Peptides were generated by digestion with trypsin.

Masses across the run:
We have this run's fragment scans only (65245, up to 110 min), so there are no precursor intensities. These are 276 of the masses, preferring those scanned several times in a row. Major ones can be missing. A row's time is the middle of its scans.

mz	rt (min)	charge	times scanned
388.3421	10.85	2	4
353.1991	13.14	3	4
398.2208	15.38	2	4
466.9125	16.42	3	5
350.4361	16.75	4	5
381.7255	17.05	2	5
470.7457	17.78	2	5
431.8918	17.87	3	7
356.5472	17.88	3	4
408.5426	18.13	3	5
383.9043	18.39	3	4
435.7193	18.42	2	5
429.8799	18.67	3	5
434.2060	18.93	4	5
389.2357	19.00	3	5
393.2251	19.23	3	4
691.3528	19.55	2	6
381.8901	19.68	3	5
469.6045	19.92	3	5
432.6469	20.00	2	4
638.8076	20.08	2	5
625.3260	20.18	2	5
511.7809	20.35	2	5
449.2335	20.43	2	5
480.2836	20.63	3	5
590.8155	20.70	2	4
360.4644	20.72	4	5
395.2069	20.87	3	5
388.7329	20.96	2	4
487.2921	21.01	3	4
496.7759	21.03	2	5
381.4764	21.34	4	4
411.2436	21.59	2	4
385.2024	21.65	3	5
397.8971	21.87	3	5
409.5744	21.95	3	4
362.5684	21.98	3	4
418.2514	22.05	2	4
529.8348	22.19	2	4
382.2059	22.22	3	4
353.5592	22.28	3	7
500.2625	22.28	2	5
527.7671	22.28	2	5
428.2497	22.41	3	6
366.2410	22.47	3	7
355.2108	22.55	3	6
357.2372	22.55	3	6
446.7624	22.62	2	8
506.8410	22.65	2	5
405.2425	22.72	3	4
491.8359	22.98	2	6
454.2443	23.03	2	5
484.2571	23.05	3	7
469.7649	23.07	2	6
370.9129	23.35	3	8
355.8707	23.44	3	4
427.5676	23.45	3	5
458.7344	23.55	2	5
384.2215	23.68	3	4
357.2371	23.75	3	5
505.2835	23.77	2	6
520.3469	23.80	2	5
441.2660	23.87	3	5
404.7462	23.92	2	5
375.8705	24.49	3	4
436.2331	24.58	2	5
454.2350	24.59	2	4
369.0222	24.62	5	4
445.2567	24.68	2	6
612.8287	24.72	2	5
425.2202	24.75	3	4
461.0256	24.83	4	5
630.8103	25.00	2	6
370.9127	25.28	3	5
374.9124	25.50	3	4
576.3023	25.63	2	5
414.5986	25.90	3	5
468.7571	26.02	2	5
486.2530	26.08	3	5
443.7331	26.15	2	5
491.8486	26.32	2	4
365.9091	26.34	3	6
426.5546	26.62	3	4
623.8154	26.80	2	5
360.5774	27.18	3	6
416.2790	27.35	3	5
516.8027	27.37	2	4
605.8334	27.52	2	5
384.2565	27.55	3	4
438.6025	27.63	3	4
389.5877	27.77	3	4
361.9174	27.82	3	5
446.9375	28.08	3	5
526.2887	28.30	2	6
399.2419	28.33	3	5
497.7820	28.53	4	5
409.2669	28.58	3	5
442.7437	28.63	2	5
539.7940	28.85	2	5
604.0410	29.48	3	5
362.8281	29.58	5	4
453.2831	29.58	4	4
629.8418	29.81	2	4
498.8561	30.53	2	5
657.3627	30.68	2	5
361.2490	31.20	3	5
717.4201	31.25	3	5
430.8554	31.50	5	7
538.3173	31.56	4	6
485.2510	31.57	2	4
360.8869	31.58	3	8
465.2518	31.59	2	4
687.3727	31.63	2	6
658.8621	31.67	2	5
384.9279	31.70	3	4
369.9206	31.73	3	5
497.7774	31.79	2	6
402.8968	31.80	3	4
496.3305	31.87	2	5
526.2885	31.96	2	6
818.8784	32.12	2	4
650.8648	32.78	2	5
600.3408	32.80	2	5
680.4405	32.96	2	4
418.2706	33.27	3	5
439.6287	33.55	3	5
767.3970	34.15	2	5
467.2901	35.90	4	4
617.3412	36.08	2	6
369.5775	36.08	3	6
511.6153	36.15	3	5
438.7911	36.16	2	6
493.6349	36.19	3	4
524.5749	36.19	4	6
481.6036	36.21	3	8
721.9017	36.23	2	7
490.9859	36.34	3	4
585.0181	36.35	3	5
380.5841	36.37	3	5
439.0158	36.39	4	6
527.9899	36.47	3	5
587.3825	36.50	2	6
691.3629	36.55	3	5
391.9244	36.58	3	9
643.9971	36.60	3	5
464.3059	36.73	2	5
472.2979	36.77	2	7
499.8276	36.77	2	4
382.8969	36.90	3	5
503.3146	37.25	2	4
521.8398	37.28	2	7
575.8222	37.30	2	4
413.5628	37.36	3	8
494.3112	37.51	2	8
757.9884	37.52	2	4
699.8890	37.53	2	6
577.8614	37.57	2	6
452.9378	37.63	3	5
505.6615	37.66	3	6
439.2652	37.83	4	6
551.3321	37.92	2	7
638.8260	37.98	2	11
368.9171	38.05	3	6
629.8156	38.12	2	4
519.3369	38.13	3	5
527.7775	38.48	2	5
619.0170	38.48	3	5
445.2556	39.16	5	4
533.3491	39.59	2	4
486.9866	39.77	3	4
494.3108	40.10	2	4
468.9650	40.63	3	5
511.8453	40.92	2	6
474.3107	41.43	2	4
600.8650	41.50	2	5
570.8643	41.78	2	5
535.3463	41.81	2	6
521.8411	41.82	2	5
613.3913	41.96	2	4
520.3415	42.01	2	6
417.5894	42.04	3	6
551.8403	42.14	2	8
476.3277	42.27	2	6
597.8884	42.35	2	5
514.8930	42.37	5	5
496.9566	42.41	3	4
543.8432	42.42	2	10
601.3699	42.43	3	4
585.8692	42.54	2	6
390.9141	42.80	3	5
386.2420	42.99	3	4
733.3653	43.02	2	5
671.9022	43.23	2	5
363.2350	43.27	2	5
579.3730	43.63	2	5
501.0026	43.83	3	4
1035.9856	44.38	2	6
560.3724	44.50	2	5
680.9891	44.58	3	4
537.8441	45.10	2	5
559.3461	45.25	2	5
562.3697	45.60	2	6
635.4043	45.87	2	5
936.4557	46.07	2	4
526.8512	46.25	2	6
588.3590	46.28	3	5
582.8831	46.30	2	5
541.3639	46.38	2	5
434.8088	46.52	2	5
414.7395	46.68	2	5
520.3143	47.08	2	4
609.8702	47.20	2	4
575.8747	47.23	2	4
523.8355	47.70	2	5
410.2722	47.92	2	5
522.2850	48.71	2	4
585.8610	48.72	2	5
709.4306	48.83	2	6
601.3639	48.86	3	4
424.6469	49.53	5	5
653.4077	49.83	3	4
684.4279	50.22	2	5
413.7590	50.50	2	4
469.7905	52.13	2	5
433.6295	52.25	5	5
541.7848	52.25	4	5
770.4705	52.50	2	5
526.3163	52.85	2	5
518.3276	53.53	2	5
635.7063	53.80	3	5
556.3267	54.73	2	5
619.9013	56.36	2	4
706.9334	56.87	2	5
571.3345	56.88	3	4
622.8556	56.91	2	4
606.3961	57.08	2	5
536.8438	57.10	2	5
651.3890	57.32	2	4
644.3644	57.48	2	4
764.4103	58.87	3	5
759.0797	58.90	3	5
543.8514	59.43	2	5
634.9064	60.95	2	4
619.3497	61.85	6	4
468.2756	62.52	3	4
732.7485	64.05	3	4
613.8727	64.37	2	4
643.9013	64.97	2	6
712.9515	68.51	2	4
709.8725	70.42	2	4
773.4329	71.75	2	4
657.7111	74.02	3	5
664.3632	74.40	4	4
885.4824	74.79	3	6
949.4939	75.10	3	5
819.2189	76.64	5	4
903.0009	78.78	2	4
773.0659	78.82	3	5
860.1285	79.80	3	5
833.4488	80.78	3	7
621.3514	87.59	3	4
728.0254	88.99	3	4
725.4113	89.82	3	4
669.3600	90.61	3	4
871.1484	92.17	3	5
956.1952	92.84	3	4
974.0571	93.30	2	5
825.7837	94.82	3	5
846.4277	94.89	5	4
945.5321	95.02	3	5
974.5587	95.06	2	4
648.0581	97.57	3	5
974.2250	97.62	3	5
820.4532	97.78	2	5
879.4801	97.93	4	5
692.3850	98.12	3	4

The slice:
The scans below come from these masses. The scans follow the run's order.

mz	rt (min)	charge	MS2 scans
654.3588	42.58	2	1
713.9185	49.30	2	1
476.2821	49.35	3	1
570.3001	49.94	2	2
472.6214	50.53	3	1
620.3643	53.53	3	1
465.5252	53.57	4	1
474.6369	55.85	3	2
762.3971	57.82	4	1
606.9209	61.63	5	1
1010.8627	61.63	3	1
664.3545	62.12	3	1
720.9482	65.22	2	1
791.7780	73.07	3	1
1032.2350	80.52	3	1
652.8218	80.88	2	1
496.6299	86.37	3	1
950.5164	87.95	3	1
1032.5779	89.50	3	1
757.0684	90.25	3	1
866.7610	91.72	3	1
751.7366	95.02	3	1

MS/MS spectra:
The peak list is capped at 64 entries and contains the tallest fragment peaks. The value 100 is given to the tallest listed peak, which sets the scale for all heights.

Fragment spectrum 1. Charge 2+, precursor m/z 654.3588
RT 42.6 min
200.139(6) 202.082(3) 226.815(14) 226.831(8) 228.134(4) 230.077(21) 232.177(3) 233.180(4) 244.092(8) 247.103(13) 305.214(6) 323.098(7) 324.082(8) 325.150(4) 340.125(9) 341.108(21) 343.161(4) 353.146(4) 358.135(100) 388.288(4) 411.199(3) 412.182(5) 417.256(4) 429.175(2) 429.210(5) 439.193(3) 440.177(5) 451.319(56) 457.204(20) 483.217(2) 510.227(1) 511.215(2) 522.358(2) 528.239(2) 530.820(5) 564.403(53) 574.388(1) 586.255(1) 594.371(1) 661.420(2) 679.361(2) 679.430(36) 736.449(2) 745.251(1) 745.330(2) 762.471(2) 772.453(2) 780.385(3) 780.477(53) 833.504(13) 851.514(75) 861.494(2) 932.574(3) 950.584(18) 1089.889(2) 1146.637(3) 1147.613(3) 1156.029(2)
Peak annotations:
ion	m/z
QV-CO internal	200.139
a2+	202.082
QV internal	228.134
b2+	230.077
DQ internal	244.092
cleaved tag	305.214
b3-H2O+	340.125
b3-NH3+	341.108
DQV internal	343.161
b3+	358.135
y5-H2O++	417.256
a4+	429.210
b4-H2O+	439.193
b4-NH3+	440.177
y1+	451.319
b4+	457.204
b5-H2O+	510.227
b5-NH3+	511.215
b5+	528.239
y7-H2O++	530.820
y2+	564.403
y3-H2O+	661.420
y3+	679.430
y4-H2O+	762.471
y4+	780.477
y5-H2O+	833.504
y5+	851.514
y6-H2O+	932.574
y6+	950.584
Leading candidate: NDQVATDLK[TMTpro] 0.99

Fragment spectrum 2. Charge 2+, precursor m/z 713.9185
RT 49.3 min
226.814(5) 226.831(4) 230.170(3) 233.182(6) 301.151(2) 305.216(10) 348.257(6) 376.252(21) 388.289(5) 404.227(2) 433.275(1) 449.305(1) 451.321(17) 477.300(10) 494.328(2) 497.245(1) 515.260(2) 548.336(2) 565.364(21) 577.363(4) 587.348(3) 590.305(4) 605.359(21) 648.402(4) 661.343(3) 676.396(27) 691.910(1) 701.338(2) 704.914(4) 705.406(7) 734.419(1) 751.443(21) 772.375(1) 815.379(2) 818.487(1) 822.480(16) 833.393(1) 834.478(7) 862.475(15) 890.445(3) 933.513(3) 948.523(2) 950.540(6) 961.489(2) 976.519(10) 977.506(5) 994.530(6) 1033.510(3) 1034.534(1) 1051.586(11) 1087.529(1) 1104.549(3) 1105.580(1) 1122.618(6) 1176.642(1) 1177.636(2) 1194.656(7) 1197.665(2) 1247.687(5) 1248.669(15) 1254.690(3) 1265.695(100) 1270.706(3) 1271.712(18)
Peak annotations:
ion	m/z
TQA internal	301.151
cleaved tag	305.216
a1+	348.257
b1+	376.252
a2+	449.305
y1+	451.321
b2+	477.300
y2-NH3+	548.336
y2+	565.364
a3+	577.363
b3-H2O+	587.348
b3+	605.359
a4+	648.402
b4+	676.396
precursor-H2O++	704.914
precursor-NH3++	705.406
y3-NH3+	734.419
y3+	751.443
y4+	822.480
a5+	834.478
b5+	862.475
y5-NH3+	933.513
a6+	948.523
y5+	950.540
b6+	976.519
y6+	1051.586
Leading candidate: [TMTpro]-ATQAWNK[TMTpro] 0.99

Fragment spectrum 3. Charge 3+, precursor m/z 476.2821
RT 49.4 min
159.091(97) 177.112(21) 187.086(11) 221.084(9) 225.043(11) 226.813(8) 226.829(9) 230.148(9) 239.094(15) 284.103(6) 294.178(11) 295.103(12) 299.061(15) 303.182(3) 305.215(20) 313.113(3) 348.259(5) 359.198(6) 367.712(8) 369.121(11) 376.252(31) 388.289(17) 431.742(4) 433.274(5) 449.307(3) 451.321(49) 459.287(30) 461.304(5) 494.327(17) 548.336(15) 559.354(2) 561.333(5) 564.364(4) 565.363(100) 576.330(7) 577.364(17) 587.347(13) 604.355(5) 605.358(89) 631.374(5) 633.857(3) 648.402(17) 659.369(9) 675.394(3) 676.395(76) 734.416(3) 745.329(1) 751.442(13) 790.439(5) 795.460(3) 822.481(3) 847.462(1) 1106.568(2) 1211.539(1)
The same neutral mass as scan 2, in a different charge state and at about the same time. The peaks in common include that scan's b1+, b3+, b4+, y1+, y2+, y3+ and y4+.
Peak annotations:
ion	m/z
immonium W	159.091
cleaved tag	305.215
a1+	348.259
y3-NH3++	367.712
b1+	376.252
a2+	449.307
y1+	451.321
b2-H2O+	459.287
y2-NH3+	548.336
y2+	565.363
a3+	577.364
b3-H2O+	587.347
b3+	605.358
a4+	648.402
b4-NH3+	659.369
b4+	676.395
y3-NH3+	734.416
y3+	751.442
y4+	822.481
Leading candidate: [TMTpro]-ATQAWNK[TMTpro] 0.99

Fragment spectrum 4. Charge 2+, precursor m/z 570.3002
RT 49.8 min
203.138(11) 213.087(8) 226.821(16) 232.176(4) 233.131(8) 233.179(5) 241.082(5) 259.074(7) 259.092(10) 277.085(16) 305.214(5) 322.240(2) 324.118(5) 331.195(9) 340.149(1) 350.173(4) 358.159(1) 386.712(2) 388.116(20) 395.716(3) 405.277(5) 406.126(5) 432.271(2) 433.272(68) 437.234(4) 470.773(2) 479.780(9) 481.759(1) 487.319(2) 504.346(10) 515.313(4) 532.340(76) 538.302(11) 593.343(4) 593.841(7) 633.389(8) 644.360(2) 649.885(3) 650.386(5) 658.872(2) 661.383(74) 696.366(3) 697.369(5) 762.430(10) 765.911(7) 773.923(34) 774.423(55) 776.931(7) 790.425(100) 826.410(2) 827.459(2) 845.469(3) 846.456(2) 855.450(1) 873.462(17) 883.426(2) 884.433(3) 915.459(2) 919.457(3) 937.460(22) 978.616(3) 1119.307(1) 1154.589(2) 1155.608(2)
Peak annotations:
ion	m/z
y2+	203.138
EE-H2O internal	241.082
EM[Oxidation]-H2O internal	259.074
EE internal	259.092
EM[Oxidation] internal	277.085
cleaved tag	305.214
VEE-H2O internal	340.149
y3+	350.173
VEE internal	358.159
EEM[Oxidation]-H2O internal	388.116
a1+	405.277
EEM[Oxidation] internal	406.126
b1+	433.272
a2+	504.346
b2-NH3+	515.313
b2+	532.340
precursor-CH4SO++	538.302
a3+	633.389
b3-NH3+	644.360
b3+	661.383
a4+	762.430
b4+	790.425
b5-CH4SO+	873.462
b5-H2O+	919.457
b5+	937.460
Leading candidate: [TMTpro]-QVEEM[Oxidation]LA 0.99

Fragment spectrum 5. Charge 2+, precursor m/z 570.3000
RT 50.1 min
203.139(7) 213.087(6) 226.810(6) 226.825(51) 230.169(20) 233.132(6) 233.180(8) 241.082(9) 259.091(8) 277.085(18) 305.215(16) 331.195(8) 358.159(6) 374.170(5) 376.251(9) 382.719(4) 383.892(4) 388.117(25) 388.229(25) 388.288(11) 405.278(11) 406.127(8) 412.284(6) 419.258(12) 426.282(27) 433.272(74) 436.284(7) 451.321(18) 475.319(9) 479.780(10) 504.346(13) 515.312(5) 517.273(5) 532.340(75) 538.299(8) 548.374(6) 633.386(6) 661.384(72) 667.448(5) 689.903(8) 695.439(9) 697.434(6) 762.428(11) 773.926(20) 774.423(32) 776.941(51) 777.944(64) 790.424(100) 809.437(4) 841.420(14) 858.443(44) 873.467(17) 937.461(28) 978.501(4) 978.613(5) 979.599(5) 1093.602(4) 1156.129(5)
Same precursor as scan 4 and at about the same time. The peaks in common include that scan's b1+, b2+, b3+, b4+, b5+ and y2+.
Peak annotations:
ion	m/z
y2+	203.139
cleaved tag	305.215
VEE internal	358.159
EEM[Oxidation]-H2O internal	388.117
a1+	405.278
EEM[Oxidation] internal	406.127
b1+	433.272
a2+	504.346
b2-NH3+	515.312
b2+	532.340
precursor-CH4SO++	538.299
a3+	633.386
b3+	661.384
a4+	762.428
b4+	790.424
b5-CH4SO+	873.467
b5+	937.461
Leading candidate: [TMTpro]-QVEEM[Oxidation]LA 0.98

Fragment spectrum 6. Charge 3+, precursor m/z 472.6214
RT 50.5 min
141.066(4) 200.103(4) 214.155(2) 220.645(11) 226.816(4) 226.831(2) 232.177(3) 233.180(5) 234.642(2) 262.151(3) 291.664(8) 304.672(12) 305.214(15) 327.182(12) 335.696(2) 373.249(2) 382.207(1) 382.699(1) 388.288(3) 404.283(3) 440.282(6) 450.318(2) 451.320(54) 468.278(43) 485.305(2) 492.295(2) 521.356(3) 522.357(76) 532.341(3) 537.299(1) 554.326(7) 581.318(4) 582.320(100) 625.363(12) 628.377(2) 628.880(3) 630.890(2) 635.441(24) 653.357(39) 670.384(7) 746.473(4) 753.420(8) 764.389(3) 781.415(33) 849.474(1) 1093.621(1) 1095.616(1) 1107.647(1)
Peak annotations:
ion	m/z
AQ internal	200.103
cleaved tag	305.214
a1+	440.282
y1+	451.320
b1+	468.278
y2+	522.357
a2+	554.326
b2+	582.320
a3+	625.363
y3+	635.441
b3+	653.357
y4-NH3+	746.473
a4+	753.420
b4-NH3+	764.389
b4+	781.415
Leading candidate: [TMTpro]-YNAQLAK[TMTpro] 0.99

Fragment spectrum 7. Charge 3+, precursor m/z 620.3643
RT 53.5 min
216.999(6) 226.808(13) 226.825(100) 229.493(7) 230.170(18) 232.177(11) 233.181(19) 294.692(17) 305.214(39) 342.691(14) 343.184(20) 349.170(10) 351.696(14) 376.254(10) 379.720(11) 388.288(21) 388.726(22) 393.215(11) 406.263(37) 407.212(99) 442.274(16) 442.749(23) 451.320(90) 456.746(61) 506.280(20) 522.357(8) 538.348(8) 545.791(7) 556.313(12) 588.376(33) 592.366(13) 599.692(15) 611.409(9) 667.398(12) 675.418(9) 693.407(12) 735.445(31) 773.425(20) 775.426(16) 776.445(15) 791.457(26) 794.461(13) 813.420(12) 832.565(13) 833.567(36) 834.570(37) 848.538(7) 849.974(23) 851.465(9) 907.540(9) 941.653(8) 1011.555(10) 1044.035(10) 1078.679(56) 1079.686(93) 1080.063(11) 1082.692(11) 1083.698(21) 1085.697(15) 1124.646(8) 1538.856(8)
Peak annotations:
ion	m/z
y2++	294.692
cleaved tag	305.214
b3++	342.691
b4++	407.212
b1+	442.274
y1+	451.320
b5++	456.746
b6++	506.280
b2+	556.313
y2+	588.376
y3+	735.445
b4+	813.420
y4+	848.538
b6+	1011.555
b7+	1124.646
Leading candidate: [TMTpro]-HNQQ[Deamidated]VVLFHK[TMTpro] 0.55 / [TMTpro]-HNQ[Deamidated]QVVLFHK[TMTpro] 0.40
These differ only in where the modification sits.

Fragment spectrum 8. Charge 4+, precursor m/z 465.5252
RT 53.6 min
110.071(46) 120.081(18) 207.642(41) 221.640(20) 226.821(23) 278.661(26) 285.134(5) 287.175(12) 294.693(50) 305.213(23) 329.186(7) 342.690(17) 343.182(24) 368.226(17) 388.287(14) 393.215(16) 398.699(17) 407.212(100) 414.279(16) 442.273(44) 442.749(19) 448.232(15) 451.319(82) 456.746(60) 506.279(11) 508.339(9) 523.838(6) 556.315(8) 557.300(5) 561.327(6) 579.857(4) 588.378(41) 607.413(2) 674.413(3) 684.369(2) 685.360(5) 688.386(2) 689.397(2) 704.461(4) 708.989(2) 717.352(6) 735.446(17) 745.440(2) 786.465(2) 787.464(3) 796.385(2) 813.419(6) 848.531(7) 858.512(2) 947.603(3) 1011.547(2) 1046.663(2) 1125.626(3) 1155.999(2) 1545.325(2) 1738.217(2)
Peak annotations:
ion	m/z
immonium H	110.071
immonium F	120.081
b1++	221.640
b2++	278.661
FH internal	285.134
y2++	294.693
cleaved tag	305.213
b3++	343.182
y3++	368.226
b4-NH3++	398.699
b4++	407.212
a1+	414.279
b1+	442.273
b5-NH3++	448.232
y1+	451.319
b5++	456.746
b6++	506.279
y6++	523.838
b2+	556.315
y2+	588.378
b3+	685.360
y3+	735.446
b4-NH3+	796.385
b4+	813.419
y4+	848.531
y5+	947.603
b6+	1011.547
y6+	1046.663
Leading candidate: [TMTpro]-HNQ[Deamidated]QVVLFHK[TMTpro] 0.70 / [TMTpro]-HNQQ[Deamidated]VVLFHK[TMTpro] 0.20 / [TMTpro]-HN[Deamidated]QQVVLFHK[TMTpro] 0.10
These differ only in where the modification sits.

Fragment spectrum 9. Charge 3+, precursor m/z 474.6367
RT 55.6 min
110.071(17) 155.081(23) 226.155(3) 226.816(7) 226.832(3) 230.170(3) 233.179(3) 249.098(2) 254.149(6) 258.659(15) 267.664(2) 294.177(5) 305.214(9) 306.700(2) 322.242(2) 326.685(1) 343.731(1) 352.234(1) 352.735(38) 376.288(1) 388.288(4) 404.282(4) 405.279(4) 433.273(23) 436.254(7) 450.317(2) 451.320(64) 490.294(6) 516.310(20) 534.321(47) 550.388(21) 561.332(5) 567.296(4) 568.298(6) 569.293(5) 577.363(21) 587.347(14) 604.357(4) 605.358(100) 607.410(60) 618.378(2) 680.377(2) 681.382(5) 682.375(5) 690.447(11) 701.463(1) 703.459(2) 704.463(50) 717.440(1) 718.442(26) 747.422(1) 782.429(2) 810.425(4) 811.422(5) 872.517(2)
Peak annotations:
ion	m/z
PG internal	155.081
PGV internal	254.149
cleaved tag	305.214
y4++	352.735
a1+	405.279
b1+	433.273
y1+	451.320
b2-H2O+	516.310
b2+	534.321
y2+	550.388
a3+	577.363
b3-H2O+	587.347
b3+	605.358
y3+	607.410
a4+	690.447
y4+	704.463
b4+	718.442
b6+	872.517
Leading candidate: [TMTpro]-QTAIPGVK[TMTpro] 0.99

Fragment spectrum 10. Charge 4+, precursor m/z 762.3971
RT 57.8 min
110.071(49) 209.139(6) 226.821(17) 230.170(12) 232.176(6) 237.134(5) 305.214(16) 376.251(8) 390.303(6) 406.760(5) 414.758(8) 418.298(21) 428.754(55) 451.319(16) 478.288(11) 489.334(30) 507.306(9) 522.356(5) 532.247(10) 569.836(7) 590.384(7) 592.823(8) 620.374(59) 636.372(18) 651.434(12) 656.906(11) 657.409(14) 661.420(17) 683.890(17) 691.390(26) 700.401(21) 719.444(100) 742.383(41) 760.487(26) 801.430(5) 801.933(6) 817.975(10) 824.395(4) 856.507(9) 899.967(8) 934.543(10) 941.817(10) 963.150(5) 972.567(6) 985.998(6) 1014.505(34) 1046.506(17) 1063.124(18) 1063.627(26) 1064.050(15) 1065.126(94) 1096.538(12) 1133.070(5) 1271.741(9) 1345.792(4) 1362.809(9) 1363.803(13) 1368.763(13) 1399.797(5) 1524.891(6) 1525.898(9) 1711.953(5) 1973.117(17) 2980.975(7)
Peak annotations:
ion	m/z
immonium H	110.071
VH-CO internal	209.139
VH internal	237.134
cleaved tag	305.214
b1+	376.251
b5++	428.754
b6++	478.288
b2+	489.334
y6+	532.247
b9++	592.823
b3+	620.374
y10++	636.372
y11-H2O++	691.390
y11++	700.401
b4+	719.444
y8+	742.383
y13++	801.430
y13++ M+1	801.933
b13++	824.395
b5+	856.507
y18-CH4SO++	1014.505
y18++	1046.506
y10+	1271.741
y11+	1399.797
Leading candidate: [TMTpro]-ALMVHVGGDNM[Oxidation]SDQPK[TMTpro]PLGGGGER 0.99
Looks chimeric with: [TMTpro]-IATAVPDK[TMTpro]NDTVK[TMTpro], charge 3, m/z 762.13; its peaks: y1+ 451.319, b3+ 590.384, y3+ 651.434, b4+ 661.420, b5+ 760.487, b7+ 972.567, y8+ 1524.891

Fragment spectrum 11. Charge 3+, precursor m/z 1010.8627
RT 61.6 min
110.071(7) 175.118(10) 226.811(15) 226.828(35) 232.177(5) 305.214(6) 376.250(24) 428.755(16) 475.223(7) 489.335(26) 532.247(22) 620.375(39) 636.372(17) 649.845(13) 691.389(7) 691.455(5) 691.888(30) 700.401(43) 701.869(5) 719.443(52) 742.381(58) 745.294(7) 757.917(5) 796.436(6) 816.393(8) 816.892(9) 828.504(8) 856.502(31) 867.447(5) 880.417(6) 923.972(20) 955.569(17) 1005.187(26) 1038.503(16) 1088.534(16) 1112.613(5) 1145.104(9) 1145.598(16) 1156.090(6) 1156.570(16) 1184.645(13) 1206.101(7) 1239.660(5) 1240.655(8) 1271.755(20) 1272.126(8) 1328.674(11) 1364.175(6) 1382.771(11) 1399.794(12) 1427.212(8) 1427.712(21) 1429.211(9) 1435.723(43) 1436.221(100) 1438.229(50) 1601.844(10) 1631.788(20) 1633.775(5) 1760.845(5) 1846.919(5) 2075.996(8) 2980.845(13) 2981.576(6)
Against scan 10, this peptide measures about 15.99 Da lighter. The peaks in common include scan 10's b4+, b5+, b5++, y6+, y8+, y10++, y11+ and y11++. Moved by the same mass, divided by the ion's charge: that scan's b13++ to 816.393, y18++ to 1038.503.
Peak annotations:
ion	m/z
immonium H	110.071
y1+	175.118
cleaved tag	305.214
b1+	376.250
b5++	428.755
y5+	475.223
b2+	489.335
y6+	532.247
b3+	620.375
y10++	636.372
b10++	649.845
y11-H2O++	691.389
y11-NH3++	691.888
y11++	700.401
b4+	719.443
y8+	742.381
y12++	757.917
b13++	816.393
b13++ M+1	816.892
a5+	828.504
b5+	856.502
b14++	880.417
y15++	923.972
b6+	955.569
precursor-NH3+++	1005.187
y18++	1038.503
b16++	1145.104
b16++ M+1	1145.598
y20++	1156.570
b9+	1184.645
y21++	1206.101
y11-NH3+	1382.771
y11+	1399.794
y13+	1601.844
b13+	1631.788
y15+	1846.919
y18+	2075.996
Leading candidate: [TMTpro]-ALMVHVGGDNMSDQPK[TMTpro]PLGGGGER 0.99

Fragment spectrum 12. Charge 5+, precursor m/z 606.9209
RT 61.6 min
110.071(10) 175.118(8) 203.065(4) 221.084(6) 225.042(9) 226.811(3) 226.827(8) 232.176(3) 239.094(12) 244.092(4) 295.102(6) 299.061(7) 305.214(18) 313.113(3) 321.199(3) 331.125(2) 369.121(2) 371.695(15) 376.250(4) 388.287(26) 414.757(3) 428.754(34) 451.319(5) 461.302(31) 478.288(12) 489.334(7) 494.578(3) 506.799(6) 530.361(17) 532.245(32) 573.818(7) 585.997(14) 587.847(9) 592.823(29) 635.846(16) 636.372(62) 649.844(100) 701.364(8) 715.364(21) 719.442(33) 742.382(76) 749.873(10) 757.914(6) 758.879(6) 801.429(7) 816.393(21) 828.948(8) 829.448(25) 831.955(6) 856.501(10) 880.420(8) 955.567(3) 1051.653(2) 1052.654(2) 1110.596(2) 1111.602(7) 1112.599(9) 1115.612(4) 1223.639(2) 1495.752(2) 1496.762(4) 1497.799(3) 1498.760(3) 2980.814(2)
The same neutral mass as scan 11, in a different charge state and at about the same time. Shared peaks include scan 11's b10++, b13++, b14++, y1+, y6+, y8+, y10++ and y12++.
Peak annotations:
ion	m/z
immonium H	110.071
y1+	175.118
SD internal	203.065
DQ internal	244.092
cleaved tag	305.214
SDQ-H2O internal	313.113
SDQ internal	331.125
y8++	371.695
b1+	376.250
b5++	428.754
b6++	478.288
b2+	489.334
b7++	506.799
PK[TMTpro] internal	530.361
y6+	532.245
y9++	587.847
b9++	592.823
y10++	636.372
b10++	649.844
b11++	715.364
b4+	719.442
y8+	742.382
b12-H2O++	749.873
y12++	757.914
b12++	758.879
y13++	801.429
b13++	816.393
b5+	856.501
b14++	880.420
b6+	955.567
y12-NH3+	1497.799
Leading candidate: [TMTpro]-ALMVHVGGDNMSDQPK[TMTpro]PLGGGGER 0.99

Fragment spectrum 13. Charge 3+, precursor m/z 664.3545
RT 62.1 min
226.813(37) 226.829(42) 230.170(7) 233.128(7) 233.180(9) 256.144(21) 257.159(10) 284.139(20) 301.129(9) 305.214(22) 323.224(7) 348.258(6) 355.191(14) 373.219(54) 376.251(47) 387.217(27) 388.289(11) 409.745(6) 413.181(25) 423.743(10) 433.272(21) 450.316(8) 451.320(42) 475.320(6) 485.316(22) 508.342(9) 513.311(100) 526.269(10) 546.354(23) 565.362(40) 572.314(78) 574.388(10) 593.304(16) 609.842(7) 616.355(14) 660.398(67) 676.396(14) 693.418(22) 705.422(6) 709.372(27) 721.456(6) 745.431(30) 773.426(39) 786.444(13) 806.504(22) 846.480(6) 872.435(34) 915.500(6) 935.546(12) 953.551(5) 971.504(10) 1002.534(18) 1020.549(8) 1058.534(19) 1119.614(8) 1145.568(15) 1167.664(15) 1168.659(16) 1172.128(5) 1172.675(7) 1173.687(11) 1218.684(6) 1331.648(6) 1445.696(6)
Peak annotations:
ion	m/z
cleaved tag	305.214
a1+	348.258
y6++	355.191
b1+	376.251
b2+	433.272
b3+	546.354
y5+	572.314
b4+	660.398
y6+	709.372
b5+	846.480
y7+	872.435
b6-H2O+	915.500
y8+	971.504
b7-H2O+	1002.534
b7+	1020.549
y9+	1058.534
b8+	1119.614
y10+	1145.568
y11+	1331.648
y12+	1445.696
Leading candidate: [TMTpro]-AGINWSSVYHPQATR 0.99

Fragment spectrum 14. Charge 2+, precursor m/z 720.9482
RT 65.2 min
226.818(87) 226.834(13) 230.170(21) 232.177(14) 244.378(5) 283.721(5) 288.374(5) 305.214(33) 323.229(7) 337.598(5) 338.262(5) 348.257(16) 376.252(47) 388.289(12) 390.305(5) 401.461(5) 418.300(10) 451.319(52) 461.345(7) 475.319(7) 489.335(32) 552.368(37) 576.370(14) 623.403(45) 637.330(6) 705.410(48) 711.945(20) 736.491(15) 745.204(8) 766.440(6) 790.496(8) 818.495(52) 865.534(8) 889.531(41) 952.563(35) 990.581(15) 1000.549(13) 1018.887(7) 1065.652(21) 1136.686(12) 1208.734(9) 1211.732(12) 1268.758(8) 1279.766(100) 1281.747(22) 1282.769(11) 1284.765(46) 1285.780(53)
Peak annotations:
ion	m/z
cleaved tag	305.214
a1+	348.257
b1+	376.252
y1+	451.319
a2+	461.345
b2+	489.335
y2+	552.368
b3+	576.370
y3+	623.403
b4+	705.410
precursor-H2O++	711.945
y4+	736.491
a5+	790.496
b5+	818.495
y5+	865.534
b6+	889.531
y6+	952.563
b7+	990.581
y7+	1065.652
Leading candidate: [TMTpro]-ALSQ[Deamidated]LATK[TMTpro] 0.99

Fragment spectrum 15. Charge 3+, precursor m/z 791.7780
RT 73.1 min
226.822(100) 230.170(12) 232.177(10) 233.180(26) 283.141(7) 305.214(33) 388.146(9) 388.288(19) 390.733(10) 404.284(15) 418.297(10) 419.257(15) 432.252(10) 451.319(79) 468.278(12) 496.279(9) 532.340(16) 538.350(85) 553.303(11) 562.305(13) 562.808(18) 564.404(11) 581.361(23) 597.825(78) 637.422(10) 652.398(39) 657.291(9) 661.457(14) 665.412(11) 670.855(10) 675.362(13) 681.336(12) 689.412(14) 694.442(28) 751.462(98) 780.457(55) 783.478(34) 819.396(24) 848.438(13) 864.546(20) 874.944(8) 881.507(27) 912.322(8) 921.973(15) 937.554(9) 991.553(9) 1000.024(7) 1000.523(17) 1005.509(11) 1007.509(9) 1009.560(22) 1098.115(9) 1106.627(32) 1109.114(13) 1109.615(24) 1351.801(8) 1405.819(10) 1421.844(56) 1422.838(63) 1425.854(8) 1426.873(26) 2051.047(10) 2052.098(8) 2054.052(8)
Peak annotations:
ion	m/z
cleaved tag	305.214
NASD internal	388.146
y1+	451.319
b1+	468.278
y2+	538.350
b2+	581.361
y3+	637.422
b3+	652.398
y4+	694.442
y5+	751.462
b4+	780.457
y6+	864.546
b5+	881.507
b6-H2O+	991.553
b6+	1009.560
Leading candidate: [TMTpro]-YLAQTQNASDLIGGVSK[TMTpro] 0.99

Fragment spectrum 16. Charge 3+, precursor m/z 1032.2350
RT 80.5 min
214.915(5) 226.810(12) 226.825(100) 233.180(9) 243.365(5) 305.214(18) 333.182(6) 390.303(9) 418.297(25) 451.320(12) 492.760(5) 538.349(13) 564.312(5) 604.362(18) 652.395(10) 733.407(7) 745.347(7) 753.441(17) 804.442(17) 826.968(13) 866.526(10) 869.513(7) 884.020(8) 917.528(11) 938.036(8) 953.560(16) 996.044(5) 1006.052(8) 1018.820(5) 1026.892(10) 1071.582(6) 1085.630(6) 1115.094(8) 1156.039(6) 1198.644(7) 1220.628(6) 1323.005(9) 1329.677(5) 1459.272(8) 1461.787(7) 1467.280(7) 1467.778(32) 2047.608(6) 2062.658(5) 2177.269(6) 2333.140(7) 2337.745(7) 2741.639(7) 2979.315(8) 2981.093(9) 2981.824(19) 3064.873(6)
Peak annotations:
ion	m/z
cleaved tag	305.214
a1+	390.303
b1+	418.297
y1+	451.320
y2+	538.349
b3+	604.362
y3+	652.395
b4+	733.407
y4+	753.441
b5+	804.442
b10++	826.968
y5+	866.526
b6+	917.528
y11++	938.036
y6+	953.560
b13++	1006.052
b14++	1071.582
b15++	1115.094
y8+	1198.644
b9+	1220.628
y9+	1329.677
Leading candidate: [TMTpro]-IADEAITSDK[TMTpro]LMNMSITNSK[TMTpro] 0.99

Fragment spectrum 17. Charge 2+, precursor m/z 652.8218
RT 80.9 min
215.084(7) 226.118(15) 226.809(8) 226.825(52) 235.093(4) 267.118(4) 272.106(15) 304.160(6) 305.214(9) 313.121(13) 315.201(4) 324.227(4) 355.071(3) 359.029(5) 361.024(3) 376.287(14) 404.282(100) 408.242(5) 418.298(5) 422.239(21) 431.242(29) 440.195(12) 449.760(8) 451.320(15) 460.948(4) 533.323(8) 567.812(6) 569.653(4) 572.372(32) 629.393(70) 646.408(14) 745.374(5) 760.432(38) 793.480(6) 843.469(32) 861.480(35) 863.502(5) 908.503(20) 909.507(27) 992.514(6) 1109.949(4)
Peak annotations:
ion	m/z
PAG internal	226.118
cleaved tag	305.214
y2+	313.121
a1+	376.287
b1+	404.282
b3+	572.372
b4+	629.393
b5+	760.432
b6-H2O+	843.469
b6+	861.480
b7+	992.514
Leading candidate: [TMTpro]-VPAGMTMMY 0.99

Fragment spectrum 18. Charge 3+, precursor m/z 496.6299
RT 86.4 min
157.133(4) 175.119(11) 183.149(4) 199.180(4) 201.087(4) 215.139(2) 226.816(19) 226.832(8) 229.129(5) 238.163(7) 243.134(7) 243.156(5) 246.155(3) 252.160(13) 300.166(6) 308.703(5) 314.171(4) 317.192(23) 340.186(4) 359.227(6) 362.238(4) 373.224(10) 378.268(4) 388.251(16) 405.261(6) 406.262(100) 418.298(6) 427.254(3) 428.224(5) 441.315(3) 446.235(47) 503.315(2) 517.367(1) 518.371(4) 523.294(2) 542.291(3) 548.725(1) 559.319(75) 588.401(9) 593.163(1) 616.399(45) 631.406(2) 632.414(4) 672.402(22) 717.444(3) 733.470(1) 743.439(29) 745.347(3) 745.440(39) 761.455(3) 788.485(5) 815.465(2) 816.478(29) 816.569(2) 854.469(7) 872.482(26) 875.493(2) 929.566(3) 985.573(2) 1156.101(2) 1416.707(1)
Peak annotations:
ion	m/z
y1+	175.119
EA internal	201.087
IE-CO internal	215.139
y2-NH3+	229.129
IE internal	243.134
y2+	246.155
y3-NH3+	300.166
IEA internal	314.171
y3+	317.192
PIE internal	340.186
a1+	378.268
b1+	406.262
IEAI internal	427.254
y4-H2O+	428.224
y4+	446.235
b2+	503.315
y5-NH3+	542.291
y5+	559.319
a3+	588.401
b3+	616.399
y6+	672.402
a4+	717.444
y7+	743.439
b4+	745.440
a5+	788.485
b5+	816.478
y8-H2O+	854.469
y8+	872.482
b6+	929.566
y9+	985.573
Leading candidate: [TMTpro]-TPIEAIIEAAR 0.99

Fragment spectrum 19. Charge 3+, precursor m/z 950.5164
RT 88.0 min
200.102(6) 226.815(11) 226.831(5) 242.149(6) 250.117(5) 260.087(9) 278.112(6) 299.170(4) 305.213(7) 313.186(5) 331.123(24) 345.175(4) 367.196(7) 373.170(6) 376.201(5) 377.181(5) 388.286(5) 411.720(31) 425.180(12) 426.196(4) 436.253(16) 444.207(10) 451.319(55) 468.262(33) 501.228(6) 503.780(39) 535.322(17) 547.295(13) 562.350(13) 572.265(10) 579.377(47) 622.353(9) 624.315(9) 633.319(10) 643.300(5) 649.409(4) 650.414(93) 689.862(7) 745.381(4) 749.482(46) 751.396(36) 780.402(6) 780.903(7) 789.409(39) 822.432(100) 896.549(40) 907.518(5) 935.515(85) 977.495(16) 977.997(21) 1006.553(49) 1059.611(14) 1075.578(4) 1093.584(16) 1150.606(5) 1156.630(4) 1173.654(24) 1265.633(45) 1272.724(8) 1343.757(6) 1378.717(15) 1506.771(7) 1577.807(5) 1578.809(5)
Peak annotations:
ion	m/z
QA internal	200.102
IQ internal	242.149
NY-CO internal	250.117
SGD internal	260.087
NY internal	278.112
QAV internal	299.170
cleaved tag	305.213
IQA internal	313.186
ASGD internal	331.123
SGDI internal	373.170
VNY internal	377.181
NYF internal	425.180
b1+	436.253
y1+	451.319
b2+	535.322
y2-NH3+	562.350
y2+	579.377
b3+	622.353
y3+	650.414
y4+	749.482
b4+	751.396
b5+	822.432
y5+	896.549
a6+	907.518
b6+	935.515
b7+	1006.553
y6+	1059.611
b8-H2O+	1075.578
b8+	1093.584
b9+	1150.606
y7-NH3+	1156.630
y7+	1173.654
b10+	1265.633
y8+	1272.724
y9+	1343.757
b11+	1378.717
b12+	1506.771
b13+	1577.807
b13+ M+1	1578.809
Leading candidate: [TMTpro]-MVSEAIASGDIQAVNYFVAQK[TMTpro] 0.99

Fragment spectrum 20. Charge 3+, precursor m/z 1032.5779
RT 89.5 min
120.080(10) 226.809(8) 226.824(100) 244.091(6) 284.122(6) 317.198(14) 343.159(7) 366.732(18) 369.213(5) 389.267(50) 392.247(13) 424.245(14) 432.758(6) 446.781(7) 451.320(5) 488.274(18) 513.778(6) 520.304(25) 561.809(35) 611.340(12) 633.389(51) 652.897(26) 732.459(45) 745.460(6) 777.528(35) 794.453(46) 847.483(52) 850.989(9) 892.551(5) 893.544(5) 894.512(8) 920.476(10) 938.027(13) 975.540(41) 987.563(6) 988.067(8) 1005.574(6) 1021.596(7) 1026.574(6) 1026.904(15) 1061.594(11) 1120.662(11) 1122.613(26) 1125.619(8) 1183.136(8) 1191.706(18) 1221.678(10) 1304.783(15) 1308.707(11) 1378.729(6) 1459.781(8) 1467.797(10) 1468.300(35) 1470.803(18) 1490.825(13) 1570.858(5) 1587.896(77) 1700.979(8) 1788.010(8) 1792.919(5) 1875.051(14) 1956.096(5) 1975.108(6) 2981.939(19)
Peak annotations:
ion	m/z
immonium F	120.080
DQ internal	244.091
PAD internal	284.122
VDQ internal	343.159
SLPA internal	369.213
y4++	389.267
b1+	392.247
y5++	446.781
y1+	451.320
b2+	520.304
b3+	633.389
y9++	652.897
b4+	732.459
y4+	777.528
y12++	794.453
b5+	847.483
y13++	850.989
y5+	892.551
y14++	894.512
y15++	938.027
b6+	975.540
y16++	987.563
y16++ M+1	988.067
y6+	1021.596
precursor-H2O+++	1026.574
precursor-NH3+++	1026.904
y7+	1120.662
b7+	1122.613
y8+	1191.706
b8+	1221.678
y9+	1304.783
b9+	1308.707
b10-NH3+	1378.729
y12-NH3+	1570.858
y12+	1587.896
y13+	1700.979
y14+	1788.010
y15+	1875.051
y16-H2O+	1956.096
Leading candidate: [TMTpro]-SQLVDQFVSSLPADIAVEDGIRK[TMTpro] 0.99

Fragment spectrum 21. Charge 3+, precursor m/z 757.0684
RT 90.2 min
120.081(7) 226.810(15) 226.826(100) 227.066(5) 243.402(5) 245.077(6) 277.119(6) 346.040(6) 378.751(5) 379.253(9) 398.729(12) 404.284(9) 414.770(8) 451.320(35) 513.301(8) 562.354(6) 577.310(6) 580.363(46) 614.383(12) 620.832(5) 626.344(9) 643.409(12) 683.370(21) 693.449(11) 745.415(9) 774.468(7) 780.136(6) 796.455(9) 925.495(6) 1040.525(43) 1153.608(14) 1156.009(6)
Peak annotations:
ion	m/z
immonium F	120.081
ED-H2O internal	227.066
ED internal	245.077
FE internal	277.119
y1+	451.320
y2-H2O+	562.354
y2+	580.363
b3+	626.344
b4+	683.370
y3+	693.449
b5+	796.455
b6+	925.495
b7+	1040.525
b8+	1153.608
Leading candidate: [TMTpro]-TGYGLEDLFEM[Oxidation]IEK[TMTpro] 0.99

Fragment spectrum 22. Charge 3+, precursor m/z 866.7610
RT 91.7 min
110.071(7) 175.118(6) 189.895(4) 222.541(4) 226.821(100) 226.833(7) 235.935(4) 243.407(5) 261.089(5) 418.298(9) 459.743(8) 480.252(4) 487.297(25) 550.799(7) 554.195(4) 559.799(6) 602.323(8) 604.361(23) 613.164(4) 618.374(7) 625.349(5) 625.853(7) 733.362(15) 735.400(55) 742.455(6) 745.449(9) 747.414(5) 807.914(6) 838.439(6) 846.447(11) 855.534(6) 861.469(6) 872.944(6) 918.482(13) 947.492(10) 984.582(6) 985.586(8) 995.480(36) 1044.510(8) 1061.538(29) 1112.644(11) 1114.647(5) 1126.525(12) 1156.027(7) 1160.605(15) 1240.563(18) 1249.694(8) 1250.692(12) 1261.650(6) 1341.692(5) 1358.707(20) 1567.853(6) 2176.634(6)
Peak annotations:
ion	m/z
y1+	175.118
EM internal	261.089
b1+	418.298
y4+	487.297
y5+	602.323
b3+	604.361
y6+	733.362
b4+	735.400
y7+	846.447
y8+	947.492
b6+	995.480
y9-NH3+	1044.510
y9+	1061.538
b7+	1126.525
y10+	1160.605
b8+	1240.563
y11+	1261.650
y12+	1358.707
Leading candidate: [TMTpro]-IGEMMEMNPTVNTLMDLAQR 0.99

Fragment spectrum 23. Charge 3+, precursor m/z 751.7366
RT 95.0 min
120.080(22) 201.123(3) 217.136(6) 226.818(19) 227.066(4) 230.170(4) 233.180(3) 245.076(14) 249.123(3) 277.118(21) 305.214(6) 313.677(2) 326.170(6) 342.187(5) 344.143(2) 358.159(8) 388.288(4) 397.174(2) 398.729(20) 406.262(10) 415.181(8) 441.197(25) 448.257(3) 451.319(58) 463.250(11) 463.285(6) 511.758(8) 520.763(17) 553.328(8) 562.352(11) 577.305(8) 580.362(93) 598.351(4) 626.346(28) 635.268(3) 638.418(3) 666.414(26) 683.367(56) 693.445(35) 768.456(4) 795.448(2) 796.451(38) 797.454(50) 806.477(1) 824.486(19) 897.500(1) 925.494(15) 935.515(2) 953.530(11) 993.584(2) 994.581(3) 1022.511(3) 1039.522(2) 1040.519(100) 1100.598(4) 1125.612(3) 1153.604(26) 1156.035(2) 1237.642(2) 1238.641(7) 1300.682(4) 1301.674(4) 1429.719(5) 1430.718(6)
Compared with scan 21, the neutral mass is about 16.00 Da lighter. Shared peaks include scan 21's b4+, b5+, b6+, b7+, b8+, y1+, y2+ and y3+.
Peak annotations:
ion	m/z
immonium F	120.080
ED-H2O internal	227.066
ED internal	245.076
FE-CO internal	249.123
FE internal	277.118
cleaved tag	305.214
LED internal	358.159
b1+	406.262
GLED internal	415.181
y1+	451.319
b2+	463.285
y2-H2O+	562.352
y2+	580.362
a3+	598.351
b3+	626.346
b4+	683.367
y3+	693.445
a5+	768.456
b5+	796.451
y4-H2O+	806.477
y4+	824.486
a6+	897.500
b6+	925.494
y5-H2O+	935.515
y5+	953.530
b7-H2O+	1022.511
b7+	1040.519
y6+	1100.598
a8+	1125.612
b8+	1153.604
b9+	1300.682
b10+	1429.719
b10+ M+1	1430.718
Leading candidate: [TMTpro]-TGYGLEDLFEMIEK[TMTpro] 0.99

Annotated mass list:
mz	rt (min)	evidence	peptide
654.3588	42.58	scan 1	NDQVATDLK[TMTpro]
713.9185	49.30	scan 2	[TMTpro]-ATQAWNK[TMTpro]
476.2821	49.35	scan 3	[TMTpro]-ATQAWNK[TMTpro]
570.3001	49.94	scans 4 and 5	[TMTpro]-QVEEM[Oxidation]LA
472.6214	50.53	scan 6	[TMTpro]-YNAQLAK[TMTpro]
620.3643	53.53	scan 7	[TMTpro]-HNQQ[Deamidated]VVLFHK[TMTpro] (site uncertain)
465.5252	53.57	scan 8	[TMTpro]-HNQ[Deamidated]QVVLFHK[TMTpro] (site uncertain)
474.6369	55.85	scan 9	[TMTpro]-QTAIPGVK[TMTpro]
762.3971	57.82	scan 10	[TMTpro]-ALMVHVGGDNM[Oxidation]SDQPK[TMTpro]PLGGGGER
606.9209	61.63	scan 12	[TMTpro]-ALMVHVGGDNMSDQPK[TMTpro]PLGGGGER
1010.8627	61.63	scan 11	[TMTpro]-ALMVHVGGDNMSDQPK[TMTpro]PLGGGGER
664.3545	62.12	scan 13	[TMTpro]-AGINWSSVYHPQATR
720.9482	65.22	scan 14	[TMTpro]-ALSQ[Deamidated]LATK[TMTpro]
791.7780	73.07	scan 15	[TMTpro]-YLAQTQNASDLIGGVSK[TMTpro]
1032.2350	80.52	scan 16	[TMTpro]-IADEAITSDK[TMTpro]LMNMSITNSK[TMTpro]
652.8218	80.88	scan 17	[TMTpro]-VPAGMTMMY
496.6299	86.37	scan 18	[TMTpro]-TPIEAIIEAAR
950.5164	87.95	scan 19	[TMTpro]-MVSEAIASGDIQAVNYFVAQK[TMTpro]
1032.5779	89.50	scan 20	[TMTpro]-SQLVDQFVSSLPADIAVEDGIRK[TMTpro]
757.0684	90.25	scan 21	[TMTpro]-TGYGLEDLFEM[Oxidation]IEK[TMTpro]
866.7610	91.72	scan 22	[TMTpro]-IGEMMEMNPTVNTLMDLAQR
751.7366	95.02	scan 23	[TMTpro]-TGYGLEDLFEMIEK[TMTpro]